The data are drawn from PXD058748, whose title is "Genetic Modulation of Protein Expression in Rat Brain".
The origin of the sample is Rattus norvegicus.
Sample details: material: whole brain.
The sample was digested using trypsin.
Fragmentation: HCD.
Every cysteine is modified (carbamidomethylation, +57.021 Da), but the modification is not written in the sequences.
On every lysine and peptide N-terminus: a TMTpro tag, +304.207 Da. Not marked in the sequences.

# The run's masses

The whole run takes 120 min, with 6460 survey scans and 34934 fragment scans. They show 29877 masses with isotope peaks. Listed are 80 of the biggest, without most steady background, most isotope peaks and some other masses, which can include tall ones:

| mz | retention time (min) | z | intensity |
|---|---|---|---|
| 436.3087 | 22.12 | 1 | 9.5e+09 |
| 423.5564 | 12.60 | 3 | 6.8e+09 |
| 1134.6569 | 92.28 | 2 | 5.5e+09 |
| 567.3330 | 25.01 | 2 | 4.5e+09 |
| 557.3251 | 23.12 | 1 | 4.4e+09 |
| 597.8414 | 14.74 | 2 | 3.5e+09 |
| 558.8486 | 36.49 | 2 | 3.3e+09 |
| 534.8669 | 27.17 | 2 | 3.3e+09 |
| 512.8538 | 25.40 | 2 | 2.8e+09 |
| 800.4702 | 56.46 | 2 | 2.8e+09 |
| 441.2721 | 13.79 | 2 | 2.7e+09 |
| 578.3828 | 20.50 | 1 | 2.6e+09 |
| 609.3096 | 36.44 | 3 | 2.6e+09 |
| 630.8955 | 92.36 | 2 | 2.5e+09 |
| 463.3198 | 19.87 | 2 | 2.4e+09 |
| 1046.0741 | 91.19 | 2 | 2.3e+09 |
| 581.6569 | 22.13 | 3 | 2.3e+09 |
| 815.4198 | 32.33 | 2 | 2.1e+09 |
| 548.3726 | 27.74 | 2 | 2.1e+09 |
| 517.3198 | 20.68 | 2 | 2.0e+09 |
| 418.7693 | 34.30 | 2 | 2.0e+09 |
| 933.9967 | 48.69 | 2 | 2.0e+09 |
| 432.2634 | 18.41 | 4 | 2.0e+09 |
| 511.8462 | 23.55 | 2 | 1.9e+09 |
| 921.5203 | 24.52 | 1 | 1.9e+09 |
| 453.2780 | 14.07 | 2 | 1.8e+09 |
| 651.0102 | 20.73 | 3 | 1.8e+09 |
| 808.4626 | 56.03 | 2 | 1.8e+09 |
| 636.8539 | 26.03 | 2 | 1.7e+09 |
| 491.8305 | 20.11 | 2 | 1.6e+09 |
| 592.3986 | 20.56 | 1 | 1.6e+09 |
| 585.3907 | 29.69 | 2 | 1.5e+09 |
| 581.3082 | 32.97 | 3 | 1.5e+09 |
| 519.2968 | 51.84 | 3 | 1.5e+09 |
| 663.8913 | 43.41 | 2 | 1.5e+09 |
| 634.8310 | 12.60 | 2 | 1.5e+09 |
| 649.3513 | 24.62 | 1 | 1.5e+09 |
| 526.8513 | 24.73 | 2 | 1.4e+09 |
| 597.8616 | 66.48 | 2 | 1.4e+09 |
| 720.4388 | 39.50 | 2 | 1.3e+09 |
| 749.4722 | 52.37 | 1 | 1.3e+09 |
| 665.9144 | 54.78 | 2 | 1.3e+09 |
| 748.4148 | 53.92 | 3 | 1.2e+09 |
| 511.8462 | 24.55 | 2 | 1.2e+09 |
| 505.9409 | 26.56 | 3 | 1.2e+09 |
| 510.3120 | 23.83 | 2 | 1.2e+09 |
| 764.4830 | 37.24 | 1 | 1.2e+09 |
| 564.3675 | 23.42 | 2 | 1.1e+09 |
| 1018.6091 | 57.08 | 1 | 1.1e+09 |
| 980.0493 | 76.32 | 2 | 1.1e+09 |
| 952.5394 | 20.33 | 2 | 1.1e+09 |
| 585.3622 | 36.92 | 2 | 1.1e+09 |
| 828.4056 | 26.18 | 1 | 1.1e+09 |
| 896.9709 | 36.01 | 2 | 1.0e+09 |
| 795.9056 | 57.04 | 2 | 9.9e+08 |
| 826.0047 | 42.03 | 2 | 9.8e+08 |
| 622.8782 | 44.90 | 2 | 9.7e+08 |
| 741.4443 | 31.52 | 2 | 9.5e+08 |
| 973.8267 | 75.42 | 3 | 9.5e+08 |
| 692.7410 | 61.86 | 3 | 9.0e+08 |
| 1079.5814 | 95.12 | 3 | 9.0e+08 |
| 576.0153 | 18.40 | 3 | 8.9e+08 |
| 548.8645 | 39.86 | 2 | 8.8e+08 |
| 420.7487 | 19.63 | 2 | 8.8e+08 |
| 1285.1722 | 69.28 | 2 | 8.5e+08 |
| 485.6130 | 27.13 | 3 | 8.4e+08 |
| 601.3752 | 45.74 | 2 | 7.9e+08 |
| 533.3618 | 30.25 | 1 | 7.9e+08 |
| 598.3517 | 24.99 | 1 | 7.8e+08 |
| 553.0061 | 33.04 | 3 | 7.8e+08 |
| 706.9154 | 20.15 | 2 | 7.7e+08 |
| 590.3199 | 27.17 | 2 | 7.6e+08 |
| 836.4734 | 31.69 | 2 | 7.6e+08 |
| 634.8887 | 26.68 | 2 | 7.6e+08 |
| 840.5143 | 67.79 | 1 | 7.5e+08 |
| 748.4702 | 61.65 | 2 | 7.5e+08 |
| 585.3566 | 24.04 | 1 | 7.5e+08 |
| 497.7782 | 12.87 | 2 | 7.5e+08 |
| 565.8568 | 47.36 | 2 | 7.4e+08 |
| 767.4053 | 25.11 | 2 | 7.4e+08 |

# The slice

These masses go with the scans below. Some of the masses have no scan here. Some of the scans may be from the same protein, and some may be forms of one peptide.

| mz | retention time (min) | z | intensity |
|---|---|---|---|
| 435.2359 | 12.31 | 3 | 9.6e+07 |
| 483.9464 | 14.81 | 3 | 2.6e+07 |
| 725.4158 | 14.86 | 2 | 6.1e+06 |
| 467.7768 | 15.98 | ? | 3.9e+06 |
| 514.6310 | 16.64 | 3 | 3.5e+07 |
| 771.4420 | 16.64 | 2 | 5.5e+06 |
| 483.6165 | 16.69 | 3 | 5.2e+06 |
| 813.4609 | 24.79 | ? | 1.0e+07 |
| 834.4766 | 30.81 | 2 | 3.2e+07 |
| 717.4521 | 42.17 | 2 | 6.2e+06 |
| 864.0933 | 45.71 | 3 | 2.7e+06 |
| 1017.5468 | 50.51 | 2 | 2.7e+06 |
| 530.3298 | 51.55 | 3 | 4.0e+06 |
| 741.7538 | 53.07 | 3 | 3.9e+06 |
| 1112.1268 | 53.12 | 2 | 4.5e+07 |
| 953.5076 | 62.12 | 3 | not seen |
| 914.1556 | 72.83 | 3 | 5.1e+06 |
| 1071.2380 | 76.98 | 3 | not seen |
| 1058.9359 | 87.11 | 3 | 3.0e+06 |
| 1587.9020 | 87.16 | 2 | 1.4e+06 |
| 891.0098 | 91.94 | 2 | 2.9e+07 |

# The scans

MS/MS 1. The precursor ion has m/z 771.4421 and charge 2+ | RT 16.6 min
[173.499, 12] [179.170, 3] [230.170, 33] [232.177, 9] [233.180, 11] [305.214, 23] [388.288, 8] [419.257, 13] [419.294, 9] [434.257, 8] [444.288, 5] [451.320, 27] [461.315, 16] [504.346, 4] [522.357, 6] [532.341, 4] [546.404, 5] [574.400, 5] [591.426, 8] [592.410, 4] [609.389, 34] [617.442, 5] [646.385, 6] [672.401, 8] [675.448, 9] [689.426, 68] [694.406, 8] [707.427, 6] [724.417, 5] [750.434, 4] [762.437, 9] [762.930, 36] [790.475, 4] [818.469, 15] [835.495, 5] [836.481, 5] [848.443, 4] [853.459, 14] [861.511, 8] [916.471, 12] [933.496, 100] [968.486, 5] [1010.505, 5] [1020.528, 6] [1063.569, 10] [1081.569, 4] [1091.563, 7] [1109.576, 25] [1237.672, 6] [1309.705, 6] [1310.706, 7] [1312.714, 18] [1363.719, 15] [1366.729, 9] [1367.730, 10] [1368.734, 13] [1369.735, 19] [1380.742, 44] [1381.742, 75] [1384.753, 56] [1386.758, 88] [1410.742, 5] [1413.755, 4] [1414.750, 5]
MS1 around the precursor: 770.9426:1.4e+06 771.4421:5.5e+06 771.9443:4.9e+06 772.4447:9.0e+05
Possible identities: {"RLDEDSAK": "firm, 99%"}
Protein: Liprin-alpha-3 (Ppfia3, Q91Z79)
Fragment assignments:
[173.499, 12][unassigned] [179.170, 3][unassigned] [230.170, 33][unassigned] [232.177, 9][unassigned] [233.180, 11][unassigned] [305.214, 23][intact tag] [388.288, 8][unassigned] [419.257, 13][unassigned] [419.294, 9][unassigned] [434.257, 8][unassigned] [444.288, 5][unassigned] [451.320, 27][y1] [461.315, 16][b1] [504.346, 4][y2-H2O] [522.357, 6][y2] [532.341, 4][unassigned] [546.404, 5][a2] [574.400, 5][b2] [591.426, 8][unassigned] [592.410, 4][unassigned] [609.389, 34][y3] [617.442, 5][unassigned] [646.385, 6][unassigned] [672.401, 8][b3-NH3] [675.448, 9][unassigned] [689.426, 68][b3] [694.406, 8][unassigned] [707.427, 6][unassigned] [724.417, 5][y4] [750.434, 4][unassigned] [762.437, 9][p-H2O(2+)] [762.930, 36][p-NH3(2+)] [790.475, 4][a4] [818.469, 15][b4] [835.495, 5][unassigned] [836.481, 5][unassigned] [848.443, 4][unassigned] [853.459, 14][y5] [861.511, 8][unassigned] [916.471, 12][b5-NH3] [933.496, 100][b5] [968.486, 5][y6] [1010.505, 5][unassigned] [1020.528, 6][b6] [1063.569, 10][y7-H2O] [1081.569, 4][y7] [1091.563, 7][b7] [1109.576, 25][unassigned] [1237.672, 6][unassigned] [1309.705, 6][unassigned] [1310.706, 7][unassigned] [1312.714, 18][unassigned] [1363.719, 15][unassigned] [1366.729, 9][unassigned] [1367.730, 10][unassigned] [1368.734, 13][unassigned] [1369.735, 19][unassigned] [1380.742, 44][unassigned] [1381.742, 75][unassigned] [1384.753, 56][unassigned] [1386.758, 88][unassigned] [1410.742, 5][unassigned] [1413.755, 4][unassigned] [1414.750, 5][unassigned]

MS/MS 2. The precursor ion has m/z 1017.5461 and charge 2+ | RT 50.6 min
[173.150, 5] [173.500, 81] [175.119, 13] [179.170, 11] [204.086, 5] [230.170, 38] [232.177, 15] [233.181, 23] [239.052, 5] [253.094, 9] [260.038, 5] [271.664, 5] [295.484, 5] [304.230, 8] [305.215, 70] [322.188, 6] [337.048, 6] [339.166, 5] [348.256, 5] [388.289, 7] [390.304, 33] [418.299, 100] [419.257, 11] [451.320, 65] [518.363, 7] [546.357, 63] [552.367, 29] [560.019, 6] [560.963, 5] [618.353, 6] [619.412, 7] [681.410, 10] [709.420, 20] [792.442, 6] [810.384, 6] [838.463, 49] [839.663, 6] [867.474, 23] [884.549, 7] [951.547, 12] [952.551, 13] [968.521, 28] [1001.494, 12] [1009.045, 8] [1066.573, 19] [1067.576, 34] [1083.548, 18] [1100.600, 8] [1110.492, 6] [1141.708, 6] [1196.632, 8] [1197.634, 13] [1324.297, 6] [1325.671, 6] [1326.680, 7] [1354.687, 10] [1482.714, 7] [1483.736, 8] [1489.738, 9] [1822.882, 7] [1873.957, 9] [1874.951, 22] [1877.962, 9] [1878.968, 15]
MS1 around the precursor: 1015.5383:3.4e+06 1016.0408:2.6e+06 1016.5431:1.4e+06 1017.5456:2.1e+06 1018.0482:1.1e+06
Possible identities: {"LQYEIDTGEETK": "firm, 99%"}
Protein: Heat shock 70 kDa protein 14 (Hspa14, Q6AYB4)
Fragment assignments:
[173.150, 5][unassigned] [173.500, 81][unassigned] [175.119, 13][unassigned] [179.170, 11][unassigned] [204.086, 5][unassigned] [230.170, 38][unassigned] [232.177, 15][unassigned] [233.181, 23][unassigned] [239.052, 5][unassigned] [253.094, 9][unassigned] [260.038, 5][unassigned] [271.664, 5][unassigned] [295.484, 5][unassigned] [304.230, 8][unassigned] [305.215, 70][intact tag] [322.188, 6][unassigned] [337.048, 6][unassigned] [339.166, 5][unassigned] [348.256, 5][unassigned] [388.289, 7][unassigned] [390.304, 33][a1] [418.299, 100][b1] [419.257, 11][unassigned] [451.320, 65][y1] [518.363, 7][a2] [546.357, 63][b2] [552.367, 29][y2] [560.019, 6][unassigned] [560.963, 5][unassigned] [618.353, 6][unassigned] [619.412, 7][unassigned] [681.410, 10][y3] [709.420, 20][b3] [792.442, 6][y4-H2O] [810.384, 6][unassigned] [838.463, 49][b4] [839.663, 6][unassigned] [867.474, 23][y5] [884.549, 7][unassigned] [951.547, 12][b5] [952.551, 13][b5 iso1] [968.521, 28][y6] [1001.494, 12][unassigned] [1009.045, 8][unassigned] [1066.573, 19][b6] [1067.576, 34][unassigned] [1083.548, 18][y7] [1100.600, 8][unassigned] [1110.492, 6][unassigned] [1141.708, 6][unassigned] [1196.632, 8][y8] [1197.634, 13][unassigned] [1324.297, 6][unassigned] [1325.671, 6][y9] [1326.680, 7][y9 iso1] [1354.687, 10][unassigned] [1482.714, 7][unassigned] [1483.736, 8][unassigned] [1489.738, 9][unassigned] [1822.882, 7][unassigned] [1873.957, 9][unassigned] [1874.951, 22][unassigned] [1877.962, 9][unassigned] [1878.968, 15][unassigned]

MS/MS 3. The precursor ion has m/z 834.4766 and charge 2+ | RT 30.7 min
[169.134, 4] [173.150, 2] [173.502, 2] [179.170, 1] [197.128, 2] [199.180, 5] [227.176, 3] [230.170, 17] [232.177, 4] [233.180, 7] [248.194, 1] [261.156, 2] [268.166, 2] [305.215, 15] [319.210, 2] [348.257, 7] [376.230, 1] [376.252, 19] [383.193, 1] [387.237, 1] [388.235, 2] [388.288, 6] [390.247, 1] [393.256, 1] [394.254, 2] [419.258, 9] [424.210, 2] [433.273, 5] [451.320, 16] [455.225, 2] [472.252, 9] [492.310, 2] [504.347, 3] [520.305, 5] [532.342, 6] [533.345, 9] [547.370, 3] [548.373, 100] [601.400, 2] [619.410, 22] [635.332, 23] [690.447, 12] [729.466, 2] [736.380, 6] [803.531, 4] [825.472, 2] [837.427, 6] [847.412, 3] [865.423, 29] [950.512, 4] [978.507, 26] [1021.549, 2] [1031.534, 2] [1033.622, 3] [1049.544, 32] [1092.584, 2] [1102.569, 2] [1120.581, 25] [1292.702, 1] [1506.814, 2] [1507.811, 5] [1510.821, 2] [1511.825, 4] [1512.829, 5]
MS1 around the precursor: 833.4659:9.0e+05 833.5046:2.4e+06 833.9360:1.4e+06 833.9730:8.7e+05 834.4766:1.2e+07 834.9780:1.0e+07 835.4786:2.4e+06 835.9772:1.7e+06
Possible identities: {"AGSDTELAAPK": "firm, 99%"}
Protein: Fatty acid synthase (Fasn, P12785)
Fragment assignments:
[169.134, 4][unassigned] [173.150, 2][unassigned] [173.502, 2][unassigned] [179.170, 1][unassigned] [197.128, 2][unassigned] [199.180, 5][unassigned] [227.176, 3][unassigned] [230.170, 17][unassigned] [232.177, 4][unassigned] [233.180, 7][unassigned] [248.194, 1][unassigned] [261.156, 2][unassigned] [268.166, 2][unassigned] [305.215, 15][intact tag] [319.210, 2][unassigned] [348.257, 7][a1] [376.230, 1][unassigned] [376.252, 19][b1] [383.193, 1][unassigned] [387.237, 1][unassigned] [388.235, 2][unassigned] [388.288, 6][unassigned] [390.247, 1][unassigned] [393.256, 1][unassigned] [394.254, 2][unassigned] [419.258, 9][unassigned] [424.210, 2][unassigned] [433.273, 5][b2] [451.320, 16][y1] [455.225, 2][unassigned] [472.252, 9][unassigned] [492.310, 2][a3] [504.347, 3][unassigned] [520.305, 5][b3] [532.342, 6][unassigned] [533.345, 9][unassigned] [547.370, 3][unassigned] [548.373, 100][y2] [601.400, 2][y3-H2O] [619.410, 22][y3] [635.332, 23][b4] [690.447, 12][y4] [729.466, 2][unassigned] [736.380, 6][b5] [803.531, 4][y5] [825.472, 2][p-H2O(2+)] [837.427, 6][a6] [847.412, 3][b6-H2O] [865.423, 29][b6] [950.512, 4][a7] [978.507, 26][b7] [1021.549, 2][a8] [1031.534, 2][b8-H2O] [1033.622, 3][y7] [1049.544, 32][b8] [1092.584, 2][a9] [1102.569, 2][b9-H2O] [1120.581, 25][b9] [1292.702, 1][y10] [1506.814, 2][unassigned] [1507.811, 5][unassigned] [1510.821, 2][unassigned] [1511.825, 4][unassigned] [1512.829, 5][unassigned]

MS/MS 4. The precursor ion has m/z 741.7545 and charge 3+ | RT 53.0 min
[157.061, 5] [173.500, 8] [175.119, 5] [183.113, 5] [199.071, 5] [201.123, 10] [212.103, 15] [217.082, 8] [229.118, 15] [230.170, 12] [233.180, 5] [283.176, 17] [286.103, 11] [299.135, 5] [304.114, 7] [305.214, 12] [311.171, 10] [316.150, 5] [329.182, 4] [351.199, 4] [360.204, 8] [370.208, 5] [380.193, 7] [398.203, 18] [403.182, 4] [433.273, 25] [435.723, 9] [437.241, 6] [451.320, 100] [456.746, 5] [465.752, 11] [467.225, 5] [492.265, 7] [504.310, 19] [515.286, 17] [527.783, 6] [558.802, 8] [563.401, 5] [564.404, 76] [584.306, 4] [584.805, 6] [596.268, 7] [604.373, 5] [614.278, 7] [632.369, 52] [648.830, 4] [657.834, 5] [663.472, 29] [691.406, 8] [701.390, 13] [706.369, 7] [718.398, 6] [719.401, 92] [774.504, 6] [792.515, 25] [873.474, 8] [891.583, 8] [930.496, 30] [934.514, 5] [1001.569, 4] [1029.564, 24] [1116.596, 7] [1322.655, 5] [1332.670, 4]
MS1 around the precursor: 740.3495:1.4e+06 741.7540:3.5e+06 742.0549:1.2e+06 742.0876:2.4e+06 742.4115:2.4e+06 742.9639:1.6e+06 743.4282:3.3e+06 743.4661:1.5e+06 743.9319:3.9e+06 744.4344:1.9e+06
Possible identities: {"QAQSPGGVSSEVEVLK": "firm, 99%"}
Protein: Liprin-alpha-3 (Ppfia3, Q91Z79)
Fragment assignments:
[157.061, 5][unassigned] [173.500, 8][unassigned] [175.119, 5][unassigned] [183.113, 5][unassigned] [199.071, 5][int. SE-H2O] [201.123, 10][int. EV-CO] [212.103, 15][int. PGG] [217.082, 8][int. SE] [229.118, 15][int. EV] [230.170, 12][unassigned] [233.180, 5][unassigned] [283.176, 17][unassigned] [286.103, 11][int. SSE-H2O] [299.135, 5][int. SPGG] [304.114, 7][int. SSE] [305.214, 12][intact tag] [311.171, 10][int. PGGV] [316.150, 5][int. SEV] [329.182, 4][unassigned] [351.199, 4][unassigned] [360.204, 8][unassigned] [370.208, 5][unassigned] [380.193, 7][unassigned] [398.203, 18][int. PGGVS] [403.182, 4][int. VSSE] [433.273, 25][b1] [435.723, 9][unassigned] [437.241, 6][unassigned] [451.320, 100][y1] [456.746, 5][unassigned] [465.752, 11][unassigned] [467.225, 5][unassigned] [492.265, 7][unassigned] [504.310, 19][b2] [515.286, 17][unassigned] [527.783, 6][unassigned] [558.802, 8][unassigned] [563.401, 5][unassigned] [564.404, 76][y2] [584.306, 4][unassigned] [584.805, 6][unassigned] [596.268, 7][unassigned] [604.373, 5][a3] [614.278, 7][unassigned] [632.369, 52][b3] [648.830, 4][unassigned] [657.834, 5][unassigned] [663.472, 29][y3] [691.406, 8][a4] [701.390, 13][b4-H2O] [706.369, 7][unassigned] [718.398, 6][unassigned] [719.401, 92][b4] [774.504, 6][y4-H2O] [792.515, 25][y4] [873.474, 8][b6] [891.583, 8][y5] [930.496, 30][b7] [934.514, 5][unassigned] [1001.569, 4][a8] [1029.564, 24][b8] [1116.596, 7][b9] [1322.655, 5][unassigned] [1332.670, 4][b11]

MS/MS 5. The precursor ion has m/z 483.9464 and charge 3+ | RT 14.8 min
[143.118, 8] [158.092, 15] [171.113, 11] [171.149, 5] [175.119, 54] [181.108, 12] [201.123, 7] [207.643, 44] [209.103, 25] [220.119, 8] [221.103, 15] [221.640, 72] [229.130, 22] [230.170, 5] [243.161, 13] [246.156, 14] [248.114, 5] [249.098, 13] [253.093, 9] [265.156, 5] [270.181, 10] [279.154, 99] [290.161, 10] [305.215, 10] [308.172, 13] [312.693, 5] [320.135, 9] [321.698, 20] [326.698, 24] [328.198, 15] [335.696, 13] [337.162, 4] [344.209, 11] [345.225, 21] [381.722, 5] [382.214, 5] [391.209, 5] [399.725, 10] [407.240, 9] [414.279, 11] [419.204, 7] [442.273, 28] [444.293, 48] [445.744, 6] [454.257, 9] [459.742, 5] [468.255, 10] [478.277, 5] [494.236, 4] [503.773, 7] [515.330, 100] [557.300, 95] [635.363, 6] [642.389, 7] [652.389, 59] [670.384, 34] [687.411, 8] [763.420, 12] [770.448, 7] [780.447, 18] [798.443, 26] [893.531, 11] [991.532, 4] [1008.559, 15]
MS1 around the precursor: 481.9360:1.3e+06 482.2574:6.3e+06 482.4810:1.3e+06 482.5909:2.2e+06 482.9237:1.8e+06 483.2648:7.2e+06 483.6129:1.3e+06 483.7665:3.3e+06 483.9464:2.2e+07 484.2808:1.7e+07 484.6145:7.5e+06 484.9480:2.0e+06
Possible identities: {"HDLQHAVVAR": "firm, 99%"}
Protein: Contactin associated protein 2 (Cntnap2, A0A8I6GH02)
Fragment assignments:
[143.118, 8][int. AV-CO] [158.092, 15][y1-NH3] [171.113, 11][int. AV] [171.149, 5][unassigned] [175.119, 54][y1] [181.108, 12][int. HA-CO] [201.123, 7][unassigned] [207.643, 44][unassigned] [209.103, 25][int. HA] [220.119, 8][unassigned] [221.103, 15][unassigned] [221.640, 72][b1(2+)] [229.130, 22][y2-NH3] [230.170, 5][unassigned] [243.161, 13][unassigned] [246.156, 14][y2] [248.114, 5][unassigned] [249.098, 13][unassigned] [253.093, 9][unassigned] [265.156, 5][unassigned] [270.181, 10][int. AVV] [279.154, 99][b2(2+)] [290.161, 10][unassigned] [305.215, 10][intact tag] [308.172, 13][int. HAV] [312.693, 5][unassigned] [320.135, 9][unassigned] [321.698, 20][unassigned] [326.698, 24][y6(2+)] [328.198, 15][y3-NH3] [335.696, 13][b3(2+)] [337.162, 4][int. QHA] [344.209, 11][unassigned] [345.225, 21][y3] [381.722, 5][unassigned] [382.214, 5][y7-NH3(2+)] [391.209, 5][b4-NH3(2+)] [399.725, 10][b4(2+)] [407.240, 9][int. HAVV] [414.279, 11][a1] [419.204, 7][unassigned] [442.273, 28][b1] [444.293, 48][y4] [445.744, 6][unassigned] [454.257, 9][unassigned] [459.742, 5][b5-NH3(2+)] [468.255, 10][b5(2+)] [478.277, 5][unassigned] [494.236, 4][int. DLQH] [503.773, 7][b6(2+)] [515.330, 100][y5] [557.300, 95][b2] [635.363, 6][y6-NH3] [642.389, 7][a3] [652.389, 59][y6] [670.384, 34][b3] [687.411, 8][unassigned] [763.420, 12][y7-NH3] [770.448, 7][a4] [780.447, 18][y7] [798.443, 26][b4] [893.531, 11][y8] [991.532, 4][y9-NH3] [1008.559, 15][y9]

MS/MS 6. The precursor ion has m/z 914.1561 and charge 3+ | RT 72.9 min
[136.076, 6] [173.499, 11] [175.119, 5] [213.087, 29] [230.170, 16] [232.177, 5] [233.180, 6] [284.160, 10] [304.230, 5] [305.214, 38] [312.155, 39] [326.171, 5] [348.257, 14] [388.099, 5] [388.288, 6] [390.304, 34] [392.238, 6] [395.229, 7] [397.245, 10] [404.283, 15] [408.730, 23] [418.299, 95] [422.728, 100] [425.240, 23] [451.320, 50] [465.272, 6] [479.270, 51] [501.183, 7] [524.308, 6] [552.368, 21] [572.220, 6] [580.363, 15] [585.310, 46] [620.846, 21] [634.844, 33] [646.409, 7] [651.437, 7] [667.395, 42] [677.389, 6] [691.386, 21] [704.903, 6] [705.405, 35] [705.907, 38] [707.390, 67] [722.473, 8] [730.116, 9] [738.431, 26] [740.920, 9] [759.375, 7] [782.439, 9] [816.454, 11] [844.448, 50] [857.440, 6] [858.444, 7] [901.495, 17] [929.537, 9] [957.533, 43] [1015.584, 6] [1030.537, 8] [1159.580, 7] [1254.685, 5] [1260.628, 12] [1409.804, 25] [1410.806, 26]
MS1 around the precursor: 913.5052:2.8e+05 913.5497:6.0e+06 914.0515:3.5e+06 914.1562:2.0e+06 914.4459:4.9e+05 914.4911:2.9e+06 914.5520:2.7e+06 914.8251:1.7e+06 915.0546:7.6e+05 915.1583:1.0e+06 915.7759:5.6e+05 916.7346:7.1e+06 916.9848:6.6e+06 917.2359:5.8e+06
Possible identities: {"VSTDHLPDVLVTEEYASEK": "firm, 99%"}
Protein: Cholesterol transporter ABCA5 (Abca5, Q8CF82)
Fragment assignments:
[136.076, 6][imm(Y)] [173.499, 11][unassigned] [175.119, 5][unassigned] [213.087, 29][int. PD] [230.170, 16][unassigned] [232.177, 5][unassigned] [233.180, 6][unassigned] [284.160, 10][unassigned] [304.230, 5][unassigned] [305.214, 38][intact tag] [312.155, 39][int. PDV] [326.171, 5][int. LPD] [348.257, 14][unassigned] [388.099, 5][unassigned] [388.288, 6][unassigned] [390.304, 34][unassigned] [392.238, 6][unassigned] [395.229, 7][unassigned] [397.245, 10][unassigned] [404.283, 15][b1] [408.730, 23][unassigned] [418.299, 95][unassigned] [422.728, 100][b5(2+)] [425.240, 23][int. LPDV] [451.320, 50][y1] [465.272, 6][unassigned] [479.270, 51][b6(2+)] [501.183, 7][unassigned] [524.308, 6][int. PDVLV] [552.368, 21][unassigned] [572.220, 6][unassigned] [580.363, 15][y2] [585.310, 46][b8(2+)] [620.846, 21][unassigned] [634.844, 33][b9(2+)] [646.409, 7][unassigned] [651.437, 7][unassigned] [667.395, 42][y3] [677.389, 6][unassigned] [691.386, 21][b10(2+)] [704.903, 6][unassigned] [705.405, 35][unassigned] [705.907, 38][unassigned] [707.390, 67][b4] [722.473, 8][unassigned] [730.116, 9][unassigned] [738.431, 26][y4] [740.920, 9][b11(2+)] [759.375, 7][unassigned] [782.439, 9][b12-H2O(2+)] [816.454, 11][a5] [844.448, 50][b5] [857.440, 6][unassigned] [858.444, 7][unassigned] [901.495, 17][y5] [929.537, 9][a6] [957.533, 43][b6] [1015.584, 6][unassigned] [1030.537, 8][y6] [1159.580, 7][y7] [1254.685, 5][unassigned] [1260.628, 12][y8] [1409.804, 25][unassigned] [1410.806, 26][unassigned]

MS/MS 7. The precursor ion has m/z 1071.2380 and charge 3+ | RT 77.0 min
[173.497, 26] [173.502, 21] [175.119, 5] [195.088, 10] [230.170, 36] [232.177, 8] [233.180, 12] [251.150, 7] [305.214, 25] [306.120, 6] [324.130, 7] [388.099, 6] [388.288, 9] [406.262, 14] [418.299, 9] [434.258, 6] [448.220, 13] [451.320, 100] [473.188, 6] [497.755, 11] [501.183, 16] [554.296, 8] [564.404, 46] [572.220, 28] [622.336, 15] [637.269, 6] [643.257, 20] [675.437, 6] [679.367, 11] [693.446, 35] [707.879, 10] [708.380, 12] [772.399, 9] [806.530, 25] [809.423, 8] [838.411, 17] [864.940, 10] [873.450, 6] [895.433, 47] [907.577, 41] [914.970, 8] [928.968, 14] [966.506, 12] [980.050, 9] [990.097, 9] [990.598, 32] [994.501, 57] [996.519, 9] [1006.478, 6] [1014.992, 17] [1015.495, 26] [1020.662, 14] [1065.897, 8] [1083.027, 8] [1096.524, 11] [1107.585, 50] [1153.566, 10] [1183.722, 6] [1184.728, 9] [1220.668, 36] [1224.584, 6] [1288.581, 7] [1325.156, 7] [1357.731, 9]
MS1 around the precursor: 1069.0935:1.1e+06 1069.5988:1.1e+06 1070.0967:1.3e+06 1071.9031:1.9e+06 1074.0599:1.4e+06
Possible identities: {"TSESEGVLLHGEGQQGDYITLELK": "firm, 99%"}
Protein: Contactin associated protein 2 (Cntnap2, A0A8I6GH02)
Fragment assignments:
[173.497, 26][unassigned] [173.502, 21][unassigned] [175.119, 5][unassigned] [195.088, 10][int. HG] [230.170, 36][unassigned] [232.177, 8][unassigned] [233.180, 12][unassigned] [251.150, 7][int. LH] [305.214, 25][intact tag] [306.120, 6][int. HGE-H2O] [324.130, 7][int. HGE] [388.099, 6][unassigned] [388.288, 9][unassigned] [406.262, 14][b1] [418.299, 9][unassigned] [434.258, 6][unassigned] [448.220, 13][unassigned] [451.320, 100][y1] [473.188, 6][unassigned] [497.755, 11][unassigned] [501.183, 16][unassigned] [554.296, 8][unassigned] [564.404, 46][y2] [572.220, 28][unassigned] [622.336, 15][b3] [637.269, 6][unassigned] [643.257, 20][unassigned] [675.437, 6][y3-H2O] [679.367, 11][b10(2+)] [693.446, 35][y3] [707.879, 10][b11(2+)] [708.380, 12][b11(2+) iso1] [772.399, 9][b12(2+)] [806.530, 25][y4] [809.423, 8][unassigned] [838.411, 17][b5] [864.940, 10][b14(2+)] [873.450, 6][unassigned] [895.433, 47][b6] [907.577, 41][y5] [914.970, 8][unassigned] [928.968, 14][b15(2+)] [966.506, 12][a7] [980.050, 9][unassigned] [990.097, 9][unassigned] [990.598, 32][unassigned] [994.501, 57][b7] [996.519, 9][y15(2+)] [1006.478, 6][b17-NH3(2+)] [1014.992, 17][b17(2+)] [1015.495, 26][b17(2+) iso1] [1020.662, 14][y6] [1065.897, 8][unassigned] [1083.027, 8][unassigned] [1096.524, 11][b18(2+)] [1107.585, 50][b8] [1153.566, 10][unassigned] [1183.722, 6][y7] [1184.728, 9][unassigned] [1220.668, 36][b9] [1224.584, 6][unassigned] [1288.581, 7][unassigned] [1325.156, 7][unassigned] [1357.731, 9][b10]

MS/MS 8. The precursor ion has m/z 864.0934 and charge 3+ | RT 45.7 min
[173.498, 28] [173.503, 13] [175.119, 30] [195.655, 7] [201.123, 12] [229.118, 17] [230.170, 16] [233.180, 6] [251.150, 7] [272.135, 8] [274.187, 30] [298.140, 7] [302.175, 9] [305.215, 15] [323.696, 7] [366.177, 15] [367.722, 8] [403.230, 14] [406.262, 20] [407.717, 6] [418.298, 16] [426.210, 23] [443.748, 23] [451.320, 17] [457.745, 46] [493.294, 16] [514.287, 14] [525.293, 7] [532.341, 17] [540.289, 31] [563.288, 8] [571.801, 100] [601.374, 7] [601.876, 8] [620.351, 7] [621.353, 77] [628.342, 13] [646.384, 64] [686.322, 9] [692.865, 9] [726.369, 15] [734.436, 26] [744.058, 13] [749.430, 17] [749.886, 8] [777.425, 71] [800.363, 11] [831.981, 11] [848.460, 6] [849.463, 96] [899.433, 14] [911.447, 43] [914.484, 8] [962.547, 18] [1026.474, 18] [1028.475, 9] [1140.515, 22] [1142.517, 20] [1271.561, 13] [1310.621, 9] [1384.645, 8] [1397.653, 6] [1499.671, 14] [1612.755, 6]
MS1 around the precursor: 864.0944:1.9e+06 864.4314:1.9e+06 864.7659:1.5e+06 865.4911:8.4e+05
Possible identities: {"TSQIDISSGSGLNDGQWHEVR": "good, 90%"}
Protein: Contactin associated protein 2 (Cntnap2, A0A8I6GH02)
Fragment assignments:
[173.498, 28][unassigned] [173.503, 13][unassigned] [175.119, 30][y1] [195.655, 7][unassigned] [201.123, 12][unassigned] [229.118, 17][unassigned] [230.170, 16][unassigned] [233.180, 6][unassigned] [251.150, 7][unassigned] [272.135, 8][unassigned] [274.187, 30][y2] [298.140, 7][unassigned] [302.175, 9][unassigned] [305.215, 15][intact tag] [323.696, 7][unassigned] [366.177, 15][int. HEV] [367.722, 8][unassigned] [403.230, 14][y3] [406.262, 20][b1] [407.717, 6][unassigned] [418.298, 16][unassigned] [426.210, 23][unassigned] [443.748, 23][unassigned] [451.320, 17][unassigned] [457.745, 46][unassigned] [493.294, 16][b2] [514.287, 14][unassigned] [525.293, 7][unassigned] [532.341, 17][unassigned] [540.289, 31][y4] [563.288, 8][unassigned] [571.801, 100][unassigned] [601.374, 7][unassigned] [601.876, 8][unassigned] [620.351, 7][unassigned] [621.353, 77][b3] [628.342, 13][unassigned] [646.384, 64][unassigned] [686.322, 9][unassigned] [692.865, 9][unassigned] [726.369, 15][y5] [734.436, 26][b4] [744.058, 13][unassigned] [749.430, 17][unassigned] [749.886, 8][unassigned] [777.425, 71][unassigned] [800.363, 11][unassigned] [831.981, 11][unassigned] [848.460, 6][unassigned] [849.463, 96][b5] [899.433, 14][unassigned] [911.447, 43][y7] [914.484, 8][unassigned] [962.547, 18][b6] [1026.474, 18][y8] [1028.475, 9][unassigned] [1140.515, 22][y9] [1142.517, 20][unassigned] [1271.561, 13][unassigned] [1310.621, 9][y11] [1384.645, 8][unassigned] [1397.653, 6][y12] [1499.671, 14][unassigned] [1612.755, 6][unassigned]

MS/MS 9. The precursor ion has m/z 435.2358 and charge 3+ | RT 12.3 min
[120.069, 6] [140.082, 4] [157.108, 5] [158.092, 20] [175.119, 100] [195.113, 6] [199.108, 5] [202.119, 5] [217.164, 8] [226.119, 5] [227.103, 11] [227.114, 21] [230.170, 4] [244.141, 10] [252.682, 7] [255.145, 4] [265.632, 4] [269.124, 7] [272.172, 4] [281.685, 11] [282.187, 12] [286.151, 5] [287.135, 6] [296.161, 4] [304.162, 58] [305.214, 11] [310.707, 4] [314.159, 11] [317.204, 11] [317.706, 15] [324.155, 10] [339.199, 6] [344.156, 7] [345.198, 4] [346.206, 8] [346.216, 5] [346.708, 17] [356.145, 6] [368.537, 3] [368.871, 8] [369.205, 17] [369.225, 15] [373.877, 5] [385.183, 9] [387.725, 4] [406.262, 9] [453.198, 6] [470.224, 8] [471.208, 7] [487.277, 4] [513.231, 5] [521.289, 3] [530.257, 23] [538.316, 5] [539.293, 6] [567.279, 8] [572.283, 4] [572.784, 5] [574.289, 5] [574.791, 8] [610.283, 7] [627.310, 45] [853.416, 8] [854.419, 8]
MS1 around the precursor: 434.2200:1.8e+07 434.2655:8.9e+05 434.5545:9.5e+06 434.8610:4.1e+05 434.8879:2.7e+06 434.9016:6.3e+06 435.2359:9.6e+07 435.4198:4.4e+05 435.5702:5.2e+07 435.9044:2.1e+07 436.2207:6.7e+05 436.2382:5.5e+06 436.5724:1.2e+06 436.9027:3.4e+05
Possible identities: {"ESRPPEER": "fair, 75%"}
Protein: Eukaryotic translation initiation factor 3 subunit A (Eif3a, Q1JU68), if the peptide is right
Fragment assignments:
[120.069, 6][unassigned] [140.082, 4][unassigned] [157.108, 5][y1-H2O] [158.092, 20][y1-NH3] [175.119, 100][y1] [195.113, 6][int. PP] [199.108, 5][int. PE-CO] [202.119, 5][unassigned] [217.164, 8][unassigned] [226.119, 5][unassigned] [227.103, 11][int. PE] [227.114, 21][unassigned] [230.170, 4][unassigned] [244.141, 10][int. SR] [252.682, 7][unassigned] [255.145, 4][unassigned] [265.632, 4][y4(2+)] [269.124, 7][unassigned] [272.172, 4][unassigned] [281.685, 11][unassigned] [282.187, 12][unassigned] [286.151, 5][y2-H2O] [287.135, 6][y2-NH3] [296.161, 4][unassigned] [304.162, 58][y2] [305.214, 11][intact tag] [310.707, 4][unassigned] [314.159, 11][y5(2+)] [317.204, 11][unassigned] [317.706, 15][unassigned] [324.155, 10][int. PPE] [339.199, 6][b3(2+)] [344.156, 7][unassigned] [345.198, 4][unassigned] [346.206, 8][unassigned] [346.216, 5][unassigned] [346.708, 17][unassigned] [356.145, 6][int. PEE] [368.537, 3][unassigned] [368.871, 8][unassigned] [369.205, 17][unassigned] [369.225, 15][unassigned] [373.877, 5][unassigned] [385.183, 9][unassigned] [387.725, 4][b4(2+)] [406.262, 9][a1] [453.198, 6][int. PPEE] [470.224, 8][unassigned] [471.208, 7][unassigned] [487.277, 4][unassigned] [513.231, 5][y4-NH3] [521.289, 3][b2] [530.257, 23][y4] [538.316, 5][unassigned] [539.293, 6][unassigned] [567.279, 8][unassigned] [572.283, 4][unassigned] [572.784, 5][unassigned] [574.289, 5][unassigned] [574.791, 8][unassigned] [610.283, 7][y5-NH3] [627.310, 45][y5] [853.416, 8][y7-NH3] [854.419, 8][y7-NH3 iso1]

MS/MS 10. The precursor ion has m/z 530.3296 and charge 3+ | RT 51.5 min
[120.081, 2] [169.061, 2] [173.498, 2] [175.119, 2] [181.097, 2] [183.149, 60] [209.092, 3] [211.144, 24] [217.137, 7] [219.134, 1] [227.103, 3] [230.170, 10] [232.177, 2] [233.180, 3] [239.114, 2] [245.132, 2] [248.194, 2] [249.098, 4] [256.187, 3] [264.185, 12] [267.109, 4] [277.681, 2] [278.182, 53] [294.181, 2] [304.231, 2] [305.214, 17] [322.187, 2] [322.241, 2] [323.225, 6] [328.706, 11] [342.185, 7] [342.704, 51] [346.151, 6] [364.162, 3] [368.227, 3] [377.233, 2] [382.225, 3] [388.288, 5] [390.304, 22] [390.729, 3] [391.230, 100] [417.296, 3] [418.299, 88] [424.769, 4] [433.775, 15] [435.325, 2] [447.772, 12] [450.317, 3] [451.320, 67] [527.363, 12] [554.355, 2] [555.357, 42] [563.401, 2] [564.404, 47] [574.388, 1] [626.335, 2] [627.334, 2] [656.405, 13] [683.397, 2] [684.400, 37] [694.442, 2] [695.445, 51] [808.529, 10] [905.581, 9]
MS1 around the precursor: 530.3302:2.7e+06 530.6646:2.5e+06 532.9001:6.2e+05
Possible identities: {"IHEPIMLK": "firm, 99%"}
Protein: Eukaryotic translation initiation factor 3 subunit A (Eif3a, Q1JU68)
Fragment assignments:
[120.081, 2][unassigned] [169.061, 2][unassigned] [173.498, 2][unassigned] [175.119, 2][unassigned] [181.097, 2][unassigned] [183.149, 60][int. PI-CO] [209.092, 3][int. EP-H2O] [211.144, 24][int. PI] [217.137, 7][int. IM-CO] [219.134, 1][unassigned] [227.103, 3][int. EP] [230.170, 10][unassigned] [232.177, 2][unassigned] [233.180, 3][unassigned] [239.114, 2][int. HE-CO] [245.132, 2][int. IM] [248.194, 2][unassigned] [249.098, 4][int. HE-H2O] [256.187, 3][unassigned] [264.185, 12][unassigned] [267.109, 4][int. HE] [277.681, 2][unassigned] [278.182, 53][b2(2+)] [294.181, 2][unassigned] [304.231, 2][unassigned] [305.214, 17][intact tag] [322.187, 2][unassigned] [322.241, 2][unassigned] [323.225, 6][unassigned] [328.706, 11][unassigned] [342.185, 7][int. PIM] [342.704, 51][b3(2+)] [346.151, 6][int. HEP-H2O] [364.162, 3][int. HEP] [368.227, 3][unassigned] [377.233, 2][unassigned] [382.225, 3][b4-H2O(2+)] [388.288, 5][unassigned] [390.304, 22][a1] [390.729, 3][unassigned] [391.230, 100][b4(2+)] [417.296, 3][unassigned] [418.299, 88][b1] [424.769, 4][unassigned] [433.775, 15][unassigned] [435.325, 2][unassigned] [447.772, 12][b5(2+)] [450.317, 3][unassigned] [451.320, 67][y1] [527.363, 12][a2] [554.355, 2][unassigned] [555.357, 42][b2] [563.401, 2][unassigned] [564.404, 47][y2] [574.388, 1][unassigned] [626.335, 2][unassigned] [627.334, 2][unassigned] [656.405, 13][a3] [683.397, 2][unassigned] [684.400, 37][b3] [694.442, 2][unassigned] [695.445, 51][y3] [808.529, 10][y4] [905.581, 9][y5]

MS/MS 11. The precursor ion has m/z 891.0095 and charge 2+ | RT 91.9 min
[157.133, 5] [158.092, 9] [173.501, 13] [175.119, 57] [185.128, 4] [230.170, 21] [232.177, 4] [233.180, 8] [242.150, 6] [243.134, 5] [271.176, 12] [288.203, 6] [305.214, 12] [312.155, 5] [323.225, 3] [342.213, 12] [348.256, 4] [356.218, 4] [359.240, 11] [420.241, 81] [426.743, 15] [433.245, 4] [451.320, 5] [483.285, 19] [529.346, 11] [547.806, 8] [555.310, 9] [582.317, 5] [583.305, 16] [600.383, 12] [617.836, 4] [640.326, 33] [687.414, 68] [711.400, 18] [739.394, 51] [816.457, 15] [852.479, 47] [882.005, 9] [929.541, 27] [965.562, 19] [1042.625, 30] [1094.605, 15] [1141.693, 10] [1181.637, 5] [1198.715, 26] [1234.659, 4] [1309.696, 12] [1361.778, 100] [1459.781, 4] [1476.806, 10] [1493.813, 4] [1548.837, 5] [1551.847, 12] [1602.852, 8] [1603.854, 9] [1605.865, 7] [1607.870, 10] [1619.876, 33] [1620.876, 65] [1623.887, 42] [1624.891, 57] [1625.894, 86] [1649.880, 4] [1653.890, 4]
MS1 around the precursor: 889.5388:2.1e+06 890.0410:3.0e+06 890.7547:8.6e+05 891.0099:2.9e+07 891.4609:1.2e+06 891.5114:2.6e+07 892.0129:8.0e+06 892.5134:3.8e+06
Possible identities: {"DYGVLLESAGIALR": "firm, 99%"}
Protein: Thioredoxin-dependent peroxide reductase, mitochondrial (Prdx3, Q9Z0V6)
Fragment assignments:
[157.133, 5][int. IA-CO] [158.092, 9][y1-NH3] [173.501, 13][unassigned] [175.119, 57][y1] [185.128, 4][int. IA] [230.170, 21][unassigned] [232.177, 4][unassigned] [233.180, 8][unassigned] [242.150, 6][int. AGI] [243.134, 5][int. LE] [271.176, 12][y2-NH3] [288.203, 6][y2] [305.214, 12][intact tag] [312.155, 5][unassigned] [323.225, 3][unassigned] [342.213, 12][y3-NH3] [348.256, 4][unassigned] [356.218, 4][int. LLE] [359.240, 11][y3] [420.241, 81][b1] [426.743, 15][unassigned] [433.245, 4][int. YGVL] [451.320, 5][unassigned] [483.285, 19][unassigned] [529.346, 11][y5] [547.806, 8][unassigned] [555.310, 9][a2] [582.317, 5][unassigned] [583.305, 16][b2] [600.383, 12][y6] [617.836, 4][unassigned] [640.326, 33][b3] [687.414, 68][y7] [711.400, 18][a4] [739.394, 51][b4] [816.457, 15][y8] [852.479, 47][b5] [882.005, 9][p-H2O(2+)] [929.541, 27][y9] [965.562, 19][b6] [1042.625, 30][y10] [1094.605, 15][b7] [1141.693, 10][y11] [1181.637, 5][b8] [1198.715, 26][y12] [1234.659, 4][b9-H2O] [1309.696, 12][b10] [1361.778, 100][y13] [1459.781, 4][unassigned] [1476.806, 10][unassigned] [1493.813, 4][b12] [1548.837, 5][unassigned] [1551.847, 12][unassigned] [1602.852, 8][unassigned] [1603.854, 9][unassigned] [1605.865, 7][unassigned] [1607.870, 10][unassigned] [1619.876, 33][unassigned] [1620.876, 65][unassigned] [1623.887, 42][unassigned] [1624.891, 57][unassigned] [1625.894, 86][unassigned] [1649.880, 4][unassigned] [1653.890, 4][unassigned]

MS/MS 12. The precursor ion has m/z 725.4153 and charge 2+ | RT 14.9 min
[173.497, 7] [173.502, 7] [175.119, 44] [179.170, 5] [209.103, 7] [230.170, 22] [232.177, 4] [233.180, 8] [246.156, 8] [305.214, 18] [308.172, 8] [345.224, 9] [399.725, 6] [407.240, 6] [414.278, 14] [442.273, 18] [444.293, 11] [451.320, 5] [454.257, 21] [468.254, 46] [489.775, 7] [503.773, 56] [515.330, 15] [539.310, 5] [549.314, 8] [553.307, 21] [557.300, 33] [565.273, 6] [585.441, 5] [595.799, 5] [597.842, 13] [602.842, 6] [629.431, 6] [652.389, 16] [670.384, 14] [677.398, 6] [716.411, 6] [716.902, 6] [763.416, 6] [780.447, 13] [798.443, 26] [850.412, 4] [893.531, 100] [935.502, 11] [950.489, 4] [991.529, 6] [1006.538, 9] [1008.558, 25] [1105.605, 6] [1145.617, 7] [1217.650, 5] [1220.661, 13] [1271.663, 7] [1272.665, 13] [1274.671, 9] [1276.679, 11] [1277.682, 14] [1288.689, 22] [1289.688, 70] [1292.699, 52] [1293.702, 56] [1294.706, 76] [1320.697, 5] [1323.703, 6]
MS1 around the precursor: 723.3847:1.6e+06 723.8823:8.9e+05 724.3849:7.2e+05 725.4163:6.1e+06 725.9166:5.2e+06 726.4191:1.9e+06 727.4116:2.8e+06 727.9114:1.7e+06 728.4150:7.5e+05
Same neutral mass as scan 5, at another charge and at about the same time. Shared peaks include that scan's y2, y3, y4, y5, y6, y7, y8 and y9.
Possible identities: {"HDLQHAVVAR": "firm, 99%"}
Protein: Contactin associated protein 2 (Cntnap2, A0A8I6GH02)
Fragment assignments:
[173.497, 7][unassigned] [173.502, 7][unassigned] [175.119, 44][y1] [179.170, 5][unassigned] [209.103, 7][int. HA] [230.170, 22][unassigned] [232.177, 4][unassigned] [233.180, 8][unassigned] [246.156, 8][y2] [305.214, 18][intact tag] [308.172, 8][int. HAV] [345.224, 9][y3] [399.725, 6][unassigned] [407.240, 6][int. HAVV] [414.278, 14][a1] [442.273, 18][b1] [444.293, 11][y4] [451.320, 5][unassigned] [454.257, 21][unassigned] [468.254, 46][b5(2+)] [489.775, 7][unassigned] [503.773, 56][b6(2+)] [515.330, 15][y5] [539.310, 5][unassigned] [549.314, 8][unassigned] [553.307, 21][b7(2+)] [557.300, 33][b2] [565.273, 6][unassigned] [585.441, 5][unassigned] [595.799, 5][unassigned] [597.842, 13][unassigned] [602.842, 6][b8(2+)] [629.431, 6][unassigned] [652.389, 16][y6] [670.384, 14][b3] [677.398, 6][unassigned] [716.411, 6][p-H2O(2+)] [716.902, 6][p-NH3(2+)] [763.416, 6][y7-NH3] [780.447, 13][y7] [798.443, 26][b4] [850.412, 4][unassigned] [893.531, 100][y8] [935.502, 11][b5] [950.489, 4][unassigned] [991.529, 6][y9-NH3] [1006.538, 9][b6] [1008.558, 25][y9] [1105.605, 6][b7] [1145.617, 7][unassigned] [1217.650, 5][unassigned] [1220.661, 13][unassigned] [1271.663, 7][unassigned] [1272.665, 13][unassigned] [1274.671, 9][unassigned] [1276.679, 11][unassigned] [1277.682, 14][unassigned] [1288.689, 22][unassigned] [1289.688, 70][unassigned] [1292.699, 52][unassigned] [1293.702, 56][unassigned] [1294.706, 76][unassigned] [1320.697, 5][unassigned] [1323.703, 6][unassigned]

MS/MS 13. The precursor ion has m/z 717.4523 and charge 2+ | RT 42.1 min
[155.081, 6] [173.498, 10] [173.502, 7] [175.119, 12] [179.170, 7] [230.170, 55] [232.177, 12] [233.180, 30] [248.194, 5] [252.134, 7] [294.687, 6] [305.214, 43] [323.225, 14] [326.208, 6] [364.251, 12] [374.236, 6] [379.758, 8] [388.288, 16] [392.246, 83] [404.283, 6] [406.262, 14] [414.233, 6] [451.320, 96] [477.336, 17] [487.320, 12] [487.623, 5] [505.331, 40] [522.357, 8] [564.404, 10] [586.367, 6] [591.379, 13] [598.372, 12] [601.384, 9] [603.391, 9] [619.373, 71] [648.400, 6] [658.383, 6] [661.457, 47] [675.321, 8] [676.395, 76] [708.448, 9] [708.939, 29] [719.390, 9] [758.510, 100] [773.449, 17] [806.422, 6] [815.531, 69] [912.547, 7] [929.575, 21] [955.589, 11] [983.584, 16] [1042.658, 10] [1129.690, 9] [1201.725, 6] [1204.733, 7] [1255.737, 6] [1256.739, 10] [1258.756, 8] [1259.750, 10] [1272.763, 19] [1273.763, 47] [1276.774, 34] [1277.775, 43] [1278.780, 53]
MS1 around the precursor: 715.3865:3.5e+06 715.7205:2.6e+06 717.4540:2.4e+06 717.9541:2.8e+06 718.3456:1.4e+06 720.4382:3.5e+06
Possible identities: {"SLNGPPLK": "firm, 99%"}
Protein: Tyrosine-protein kinase BAZ1B (Baz1b, A6J0E2)
Fragment assignments:
[155.081, 6][int. GP] [173.498, 10][unassigned] [173.502, 7][unassigned] [175.119, 12][unassigned] [179.170, 7][unassigned] [230.170, 55][unassigned] [232.177, 12][unassigned] [233.180, 30][unassigned] [248.194, 5][unassigned] [252.134, 7][int. GPP] [294.687, 6][unassigned] [305.214, 43][intact tag] [323.225, 14][unassigned] [326.208, 6][unassigned] [364.251, 12][a1] [374.236, 6][unassigned] [379.758, 8][y4(2+)] [388.288, 16][unassigned] [392.246, 83][b1] [404.283, 6][unassigned] [406.262, 14][unassigned] [414.233, 6][unassigned] [451.320, 96][y1] [477.336, 17][a2] [487.320, 12][b2-H2O] [487.623, 5][unassigned] [505.331, 40][b2] [522.357, 8][unassigned] [564.404, 10][y2] [586.367, 6][unassigned] [591.379, 13][a3] [598.372, 12][unassigned] [601.384, 9][unassigned] [603.391, 9][unassigned] [619.373, 71][b3] [648.400, 6][a4] [658.383, 6][b4-H2O] [661.457, 47][y3] [675.321, 8][unassigned] [676.395, 76][b4] [708.448, 9][p-H2O(2+)] [708.939, 29][p-NH3(2+)] [719.390, 9][unassigned] [758.510, 100][y4] [773.449, 17][b5] [806.422, 6][unassigned] [815.531, 69][y5] [912.547, 7][y6-NH3] [929.575, 21][y6] [955.589, 11][a7] [983.584, 16][b7] [1042.658, 10][y7] [1129.690, 9][unassigned] [1201.725, 6][unassigned] [1204.733, 7][unassigned] [1255.737, 6][unassigned] [1256.739, 10][unassigned] [1258.756, 8][unassigned] [1259.750, 10][unassigned] [1272.763, 19][unassigned] [1273.763, 47][unassigned] [1276.774, 34][unassigned] [1277.775, 43][unassigned] [1278.780, 53][unassigned]

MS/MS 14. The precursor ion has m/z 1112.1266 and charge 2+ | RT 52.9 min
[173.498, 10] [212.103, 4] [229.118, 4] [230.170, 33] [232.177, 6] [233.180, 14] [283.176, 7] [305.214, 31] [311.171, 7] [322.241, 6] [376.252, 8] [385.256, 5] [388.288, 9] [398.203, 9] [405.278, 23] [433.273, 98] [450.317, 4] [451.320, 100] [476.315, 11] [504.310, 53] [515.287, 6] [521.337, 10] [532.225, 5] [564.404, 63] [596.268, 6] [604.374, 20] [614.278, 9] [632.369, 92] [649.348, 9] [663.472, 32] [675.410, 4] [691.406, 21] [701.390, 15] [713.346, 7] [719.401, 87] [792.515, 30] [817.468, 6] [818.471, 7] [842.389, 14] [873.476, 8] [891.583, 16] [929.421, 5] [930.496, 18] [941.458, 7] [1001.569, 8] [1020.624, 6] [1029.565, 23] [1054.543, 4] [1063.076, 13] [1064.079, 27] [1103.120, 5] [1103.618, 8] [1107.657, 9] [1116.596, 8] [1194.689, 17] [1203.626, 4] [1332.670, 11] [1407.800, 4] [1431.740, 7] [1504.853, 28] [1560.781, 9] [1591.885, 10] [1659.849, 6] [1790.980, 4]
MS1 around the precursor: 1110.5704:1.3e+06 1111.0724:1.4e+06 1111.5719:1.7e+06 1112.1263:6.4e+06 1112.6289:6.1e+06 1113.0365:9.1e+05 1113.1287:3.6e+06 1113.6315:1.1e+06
Same neutral mass as scan 4, in a different charge state and at about the same time. Recurring here: scan 4's b8, b9, b11, y1, y2, y3, y4 and y5.
Possible identities: {"QAQSPGGVSSEVEVLK": "firm, 99%"}
Protein: Liprin-alpha-3 (Ppfia3, Q91Z79)
Fragment assignments:
[173.498, 10][unassigned] [212.103, 4][int. PGG] [229.118, 4][int. EV] [230.170, 33][unassigned] [232.177, 6][unassigned] [233.180, 14][unassigned] [283.176, 7][unassigned] [305.214, 31][intact tag] [311.171, 7][int. PGGV] [322.241, 6][unassigned] [376.252, 8][unassigned] [385.256, 5][unassigned] [388.288, 9][unassigned] [398.203, 9][int. PGGVS] [405.278, 23][a1] [433.273, 98][b1] [450.317, 4][unassigned] [451.320, 100][y1] [476.315, 11][a2] [504.310, 53][b2] [515.287, 6][unassigned] [521.337, 10][unassigned] [532.225, 5][unassigned] [564.404, 63][y2] [596.268, 6][unassigned] [604.374, 20][a3] [614.278, 9][unassigned] [632.369, 92][b3] [649.348, 9][unassigned] [663.472, 32][y3] [675.410, 4][unassigned] [691.406, 21][a4] [701.390, 15][b4-H2O] [713.346, 7][unassigned] [719.401, 87][b4] [792.515, 30][y4] [817.468, 6][unassigned] [818.471, 7][unassigned] [842.389, 14][unassigned] [873.476, 8][b6] [891.583, 16][y5] [929.421, 5][unassigned] [930.496, 18][b7] [941.458, 7][unassigned] [1001.569, 8][a8] [1020.624, 6][y6] [1029.565, 23][b8] [1054.543, 4][unassigned] [1063.076, 13][unassigned] [1064.079, 27][unassigned] [1103.120, 5][p-H2O(2+)] [1103.618, 8][p-NH3(2+)] [1107.657, 9][y7] [1116.596, 8][b9] [1194.689, 17][y8] [1203.626, 4][b10] [1332.670, 11][b11] [1407.800, 4][y11] [1431.740, 7][b12] [1504.853, 28][y12] [1560.781, 9][b13] [1591.885, 10][y13] [1659.849, 6][b14] [1790.980, 4][y15]

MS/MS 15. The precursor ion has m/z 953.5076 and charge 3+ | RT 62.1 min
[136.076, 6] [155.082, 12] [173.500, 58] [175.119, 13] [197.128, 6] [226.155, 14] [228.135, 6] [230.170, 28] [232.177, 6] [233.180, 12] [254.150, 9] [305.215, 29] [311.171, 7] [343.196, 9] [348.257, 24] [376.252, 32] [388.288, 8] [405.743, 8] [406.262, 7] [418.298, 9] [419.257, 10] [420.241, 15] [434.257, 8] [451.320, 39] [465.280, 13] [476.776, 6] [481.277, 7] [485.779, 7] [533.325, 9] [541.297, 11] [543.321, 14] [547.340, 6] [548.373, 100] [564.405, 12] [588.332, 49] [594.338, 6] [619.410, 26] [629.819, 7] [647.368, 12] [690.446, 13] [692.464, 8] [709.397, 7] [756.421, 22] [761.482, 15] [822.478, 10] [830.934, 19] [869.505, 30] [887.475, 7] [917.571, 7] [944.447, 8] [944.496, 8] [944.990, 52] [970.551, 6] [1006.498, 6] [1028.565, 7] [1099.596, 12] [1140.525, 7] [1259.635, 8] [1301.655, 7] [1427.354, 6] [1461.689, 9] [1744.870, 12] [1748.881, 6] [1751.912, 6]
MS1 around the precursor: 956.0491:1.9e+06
Possible identities: {"APDPAITESDCPGVGVAGVAAAPK": "firm, 99%"}
Protein: Tyrosine-protein kinase (Abl2, F1M0N1)
Fragment assignments:
[136.076, 6][unassigned] [155.082, 12][int. PG] [173.500, 58][unassigned] [175.119, 13][unassigned] [197.128, 6][unassigned] [226.155, 14][unassigned] [228.135, 6][int. GVA] [230.170, 28][unassigned] [232.177, 6][unassigned] [233.180, 12][unassigned] [254.150, 9][int. PGV] [305.215, 29][intact tag] [311.171, 7][int. PGVG] [343.196, 9][unassigned] [348.257, 24][a1] [376.252, 32][b1] [388.288, 8][unassigned] [405.743, 8][unassigned] [406.262, 7][unassigned] [418.298, 9][unassigned] [419.257, 10][unassigned] [420.241, 15][unassigned] [434.257, 8][unassigned] [451.320, 39][y1] [465.280, 13][unassigned] [476.776, 6][unassigned] [481.277, 7][int. PGVGVA] [485.779, 7][unassigned] [533.325, 9][unassigned] [541.297, 11][unassigned] [543.321, 14][unassigned] [547.340, 6][unassigned] [548.373, 100][y2] [564.405, 12][unassigned] [588.332, 49][b3] [594.338, 6][unassigned] [619.410, 26][y3] [629.819, 7][unassigned] [647.368, 12][unassigned] [690.446, 13][y4] [692.464, 8][unassigned] [709.397, 7][unassigned] [756.421, 22][b5] [761.482, 15][y5] [822.478, 10][unassigned] [830.934, 19][unassigned] [869.505, 30][b6] [887.475, 7][unassigned] [917.571, 7][y7] [944.447, 8][unassigned] [944.496, 8][unassigned] [944.990, 52][y17(2+)] [970.551, 6][b7] [1006.498, 6][unassigned] [1028.565, 7][unassigned] [1099.596, 12][b8] [1140.525, 7][unassigned] [1259.635, 8][unassigned] [1301.655, 7][b10] [1427.354, 6][unassigned] [1461.689, 9][b11] [1744.870, 12][unassigned] [1748.881, 6][unassigned] [1751.912, 6][unassigned]

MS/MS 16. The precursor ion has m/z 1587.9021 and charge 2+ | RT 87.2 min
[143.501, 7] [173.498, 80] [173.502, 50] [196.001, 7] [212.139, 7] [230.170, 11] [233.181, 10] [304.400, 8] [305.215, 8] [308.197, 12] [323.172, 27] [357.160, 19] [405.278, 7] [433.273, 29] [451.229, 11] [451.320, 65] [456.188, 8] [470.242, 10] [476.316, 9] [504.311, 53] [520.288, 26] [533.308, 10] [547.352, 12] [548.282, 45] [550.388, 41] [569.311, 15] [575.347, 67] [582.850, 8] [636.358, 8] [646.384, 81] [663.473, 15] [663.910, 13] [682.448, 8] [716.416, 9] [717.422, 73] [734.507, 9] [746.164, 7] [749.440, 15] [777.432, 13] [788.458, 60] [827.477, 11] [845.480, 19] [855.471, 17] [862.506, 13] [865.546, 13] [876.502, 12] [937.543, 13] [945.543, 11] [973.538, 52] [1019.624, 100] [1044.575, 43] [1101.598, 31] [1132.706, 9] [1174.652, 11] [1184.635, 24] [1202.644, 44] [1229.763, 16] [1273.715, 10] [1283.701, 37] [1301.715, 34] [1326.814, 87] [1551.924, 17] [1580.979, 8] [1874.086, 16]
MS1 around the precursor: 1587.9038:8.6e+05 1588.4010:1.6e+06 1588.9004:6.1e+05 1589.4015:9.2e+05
Possible identities: {"GAAAAAAGQAGTVPPGAPGAPPLPGMAIVK": "firm, 99%"}
Protein: Transcription intermediary factor 1-beta (Trim28, O08629)
Fragment assignments:
[143.501, 7][unassigned] [173.498, 80][unassigned] [173.502, 50][unassigned] [196.001, 7][unassigned] [212.139, 7][unassigned] [230.170, 11][unassigned] [233.181, 10][unassigned] [304.400, 8][unassigned] [305.215, 8][intact tag] [308.197, 12][int. PPL] [323.172, 27][int. PPGA] [357.160, 19][int. PGMA] [405.278, 7][a2] [433.273, 29][b2] [451.229, 11][int. PGAPGA] [451.320, 65][y1] [456.188, 8][unassigned] [470.242, 10][int. PGMAI] [476.316, 9][a3] [504.311, 53][b3] [520.288, 26][unassigned] [533.308, 10][int. PGAPPL] [547.352, 12][a4] [548.282, 45][unassigned] [550.388, 41][y2] [569.311, 15][int. PGMAIV] [575.347, 67][b4] [582.850, 8][unassigned] [636.358, 8][unassigned] [646.384, 81][b5] [663.473, 15][y3] [663.910, 13][unassigned] [682.448, 8][unassigned] [716.416, 9][unassigned] [717.422, 73][b6] [734.507, 9][y4] [746.164, 7][unassigned] [749.440, 15][unassigned] [777.432, 13][unassigned] [788.458, 60][b7] [827.477, 11][b8-H2O] [845.480, 19][b8] [855.471, 17][unassigned] [862.506, 13][unassigned] [865.546, 13][y5] [876.502, 12][unassigned] [937.543, 13][y17(2+)] [945.543, 11][a9] [973.538, 52][b9] [1019.624, 100][y7] [1044.575, 43][b10] [1101.598, 31][b11] [1132.706, 9][y8] [1174.652, 11][a12] [1184.635, 24][b12-H2O] [1202.644, 44][b12] [1229.763, 16][y9] [1273.715, 10][a13] [1283.701, 37][b13-H2O] [1301.715, 34][b13] [1326.814, 87][y10] [1551.924, 17][y13] [1580.979, 8][unassigned] [1874.086, 16][y17]

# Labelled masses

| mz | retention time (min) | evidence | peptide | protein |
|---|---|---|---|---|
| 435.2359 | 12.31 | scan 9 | ESRPPEER (uncertain) | Eif3a, if the peptide is right |
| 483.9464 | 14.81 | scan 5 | HDLQHAVVAR | Cntnap2 |
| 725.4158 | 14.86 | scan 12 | HDLQHAVVAR | Cntnap2 |
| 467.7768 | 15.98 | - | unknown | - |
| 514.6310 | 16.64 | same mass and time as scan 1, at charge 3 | RLDEDSAK | Ppfia3 |
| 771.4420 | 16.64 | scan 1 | RLDEDSAK | Ppfia3 |
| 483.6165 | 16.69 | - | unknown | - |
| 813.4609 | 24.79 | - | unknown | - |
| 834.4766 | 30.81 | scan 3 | AGSDTELAAPK | Fasn |
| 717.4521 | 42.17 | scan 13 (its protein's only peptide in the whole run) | SLNGPPLK | Baz1b (rests on one peptide) |
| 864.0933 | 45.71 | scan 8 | TSQIDISSGSGLNDGQWHEVR | Cntnap2 |
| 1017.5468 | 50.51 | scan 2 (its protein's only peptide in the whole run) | LQYEIDTGEETK | Hspa14 (rests on one peptide) |
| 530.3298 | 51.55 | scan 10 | IHEPIMLK | Eif3a |
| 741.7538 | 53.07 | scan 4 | QAQSPGGVSSEVEVLK | Ppfia3 |
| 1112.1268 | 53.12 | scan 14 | QAQSPGGVSSEVEVLK | Ppfia3 |
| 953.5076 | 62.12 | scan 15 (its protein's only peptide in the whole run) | APDPAITESDCPGVGVAGVAAAPK | Abl2 (rests on one peptide) |
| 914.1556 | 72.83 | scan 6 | VSTDHLPDVLVTEEYASEK | Abca5 |
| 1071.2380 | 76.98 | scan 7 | TSESEGVLLHGEGQQGDYITLELK | Cntnap2 |
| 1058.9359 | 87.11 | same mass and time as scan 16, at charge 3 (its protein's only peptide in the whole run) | GAAAAAAGQAGTVPPGAPGAPPLPGMAIVK | Trim28 (rests on one peptide) |
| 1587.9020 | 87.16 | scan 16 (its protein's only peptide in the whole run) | GAAAAAAGQAGTVPPGAPGAPPLPGMAIVK | Trim28 (rests on one peptide) |
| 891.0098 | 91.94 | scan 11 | DYGVLLESAGIALR | Prdx3 |

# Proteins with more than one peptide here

- Scans 1, 4 and 14: 2 peptides of Liprin-alpha-3 (Ppfia3, Q91Z79). These scans cover residues 139-154 and 1113-1120 of its 1192 residues.
- Scans 5, 7, 8 and 12: 3 peptides of Contactin associated protein 2 (Cntnap2, A0A8I6GH02). These scans cover residues 148-157, 218-241 and 442-462 of its 1332 residues.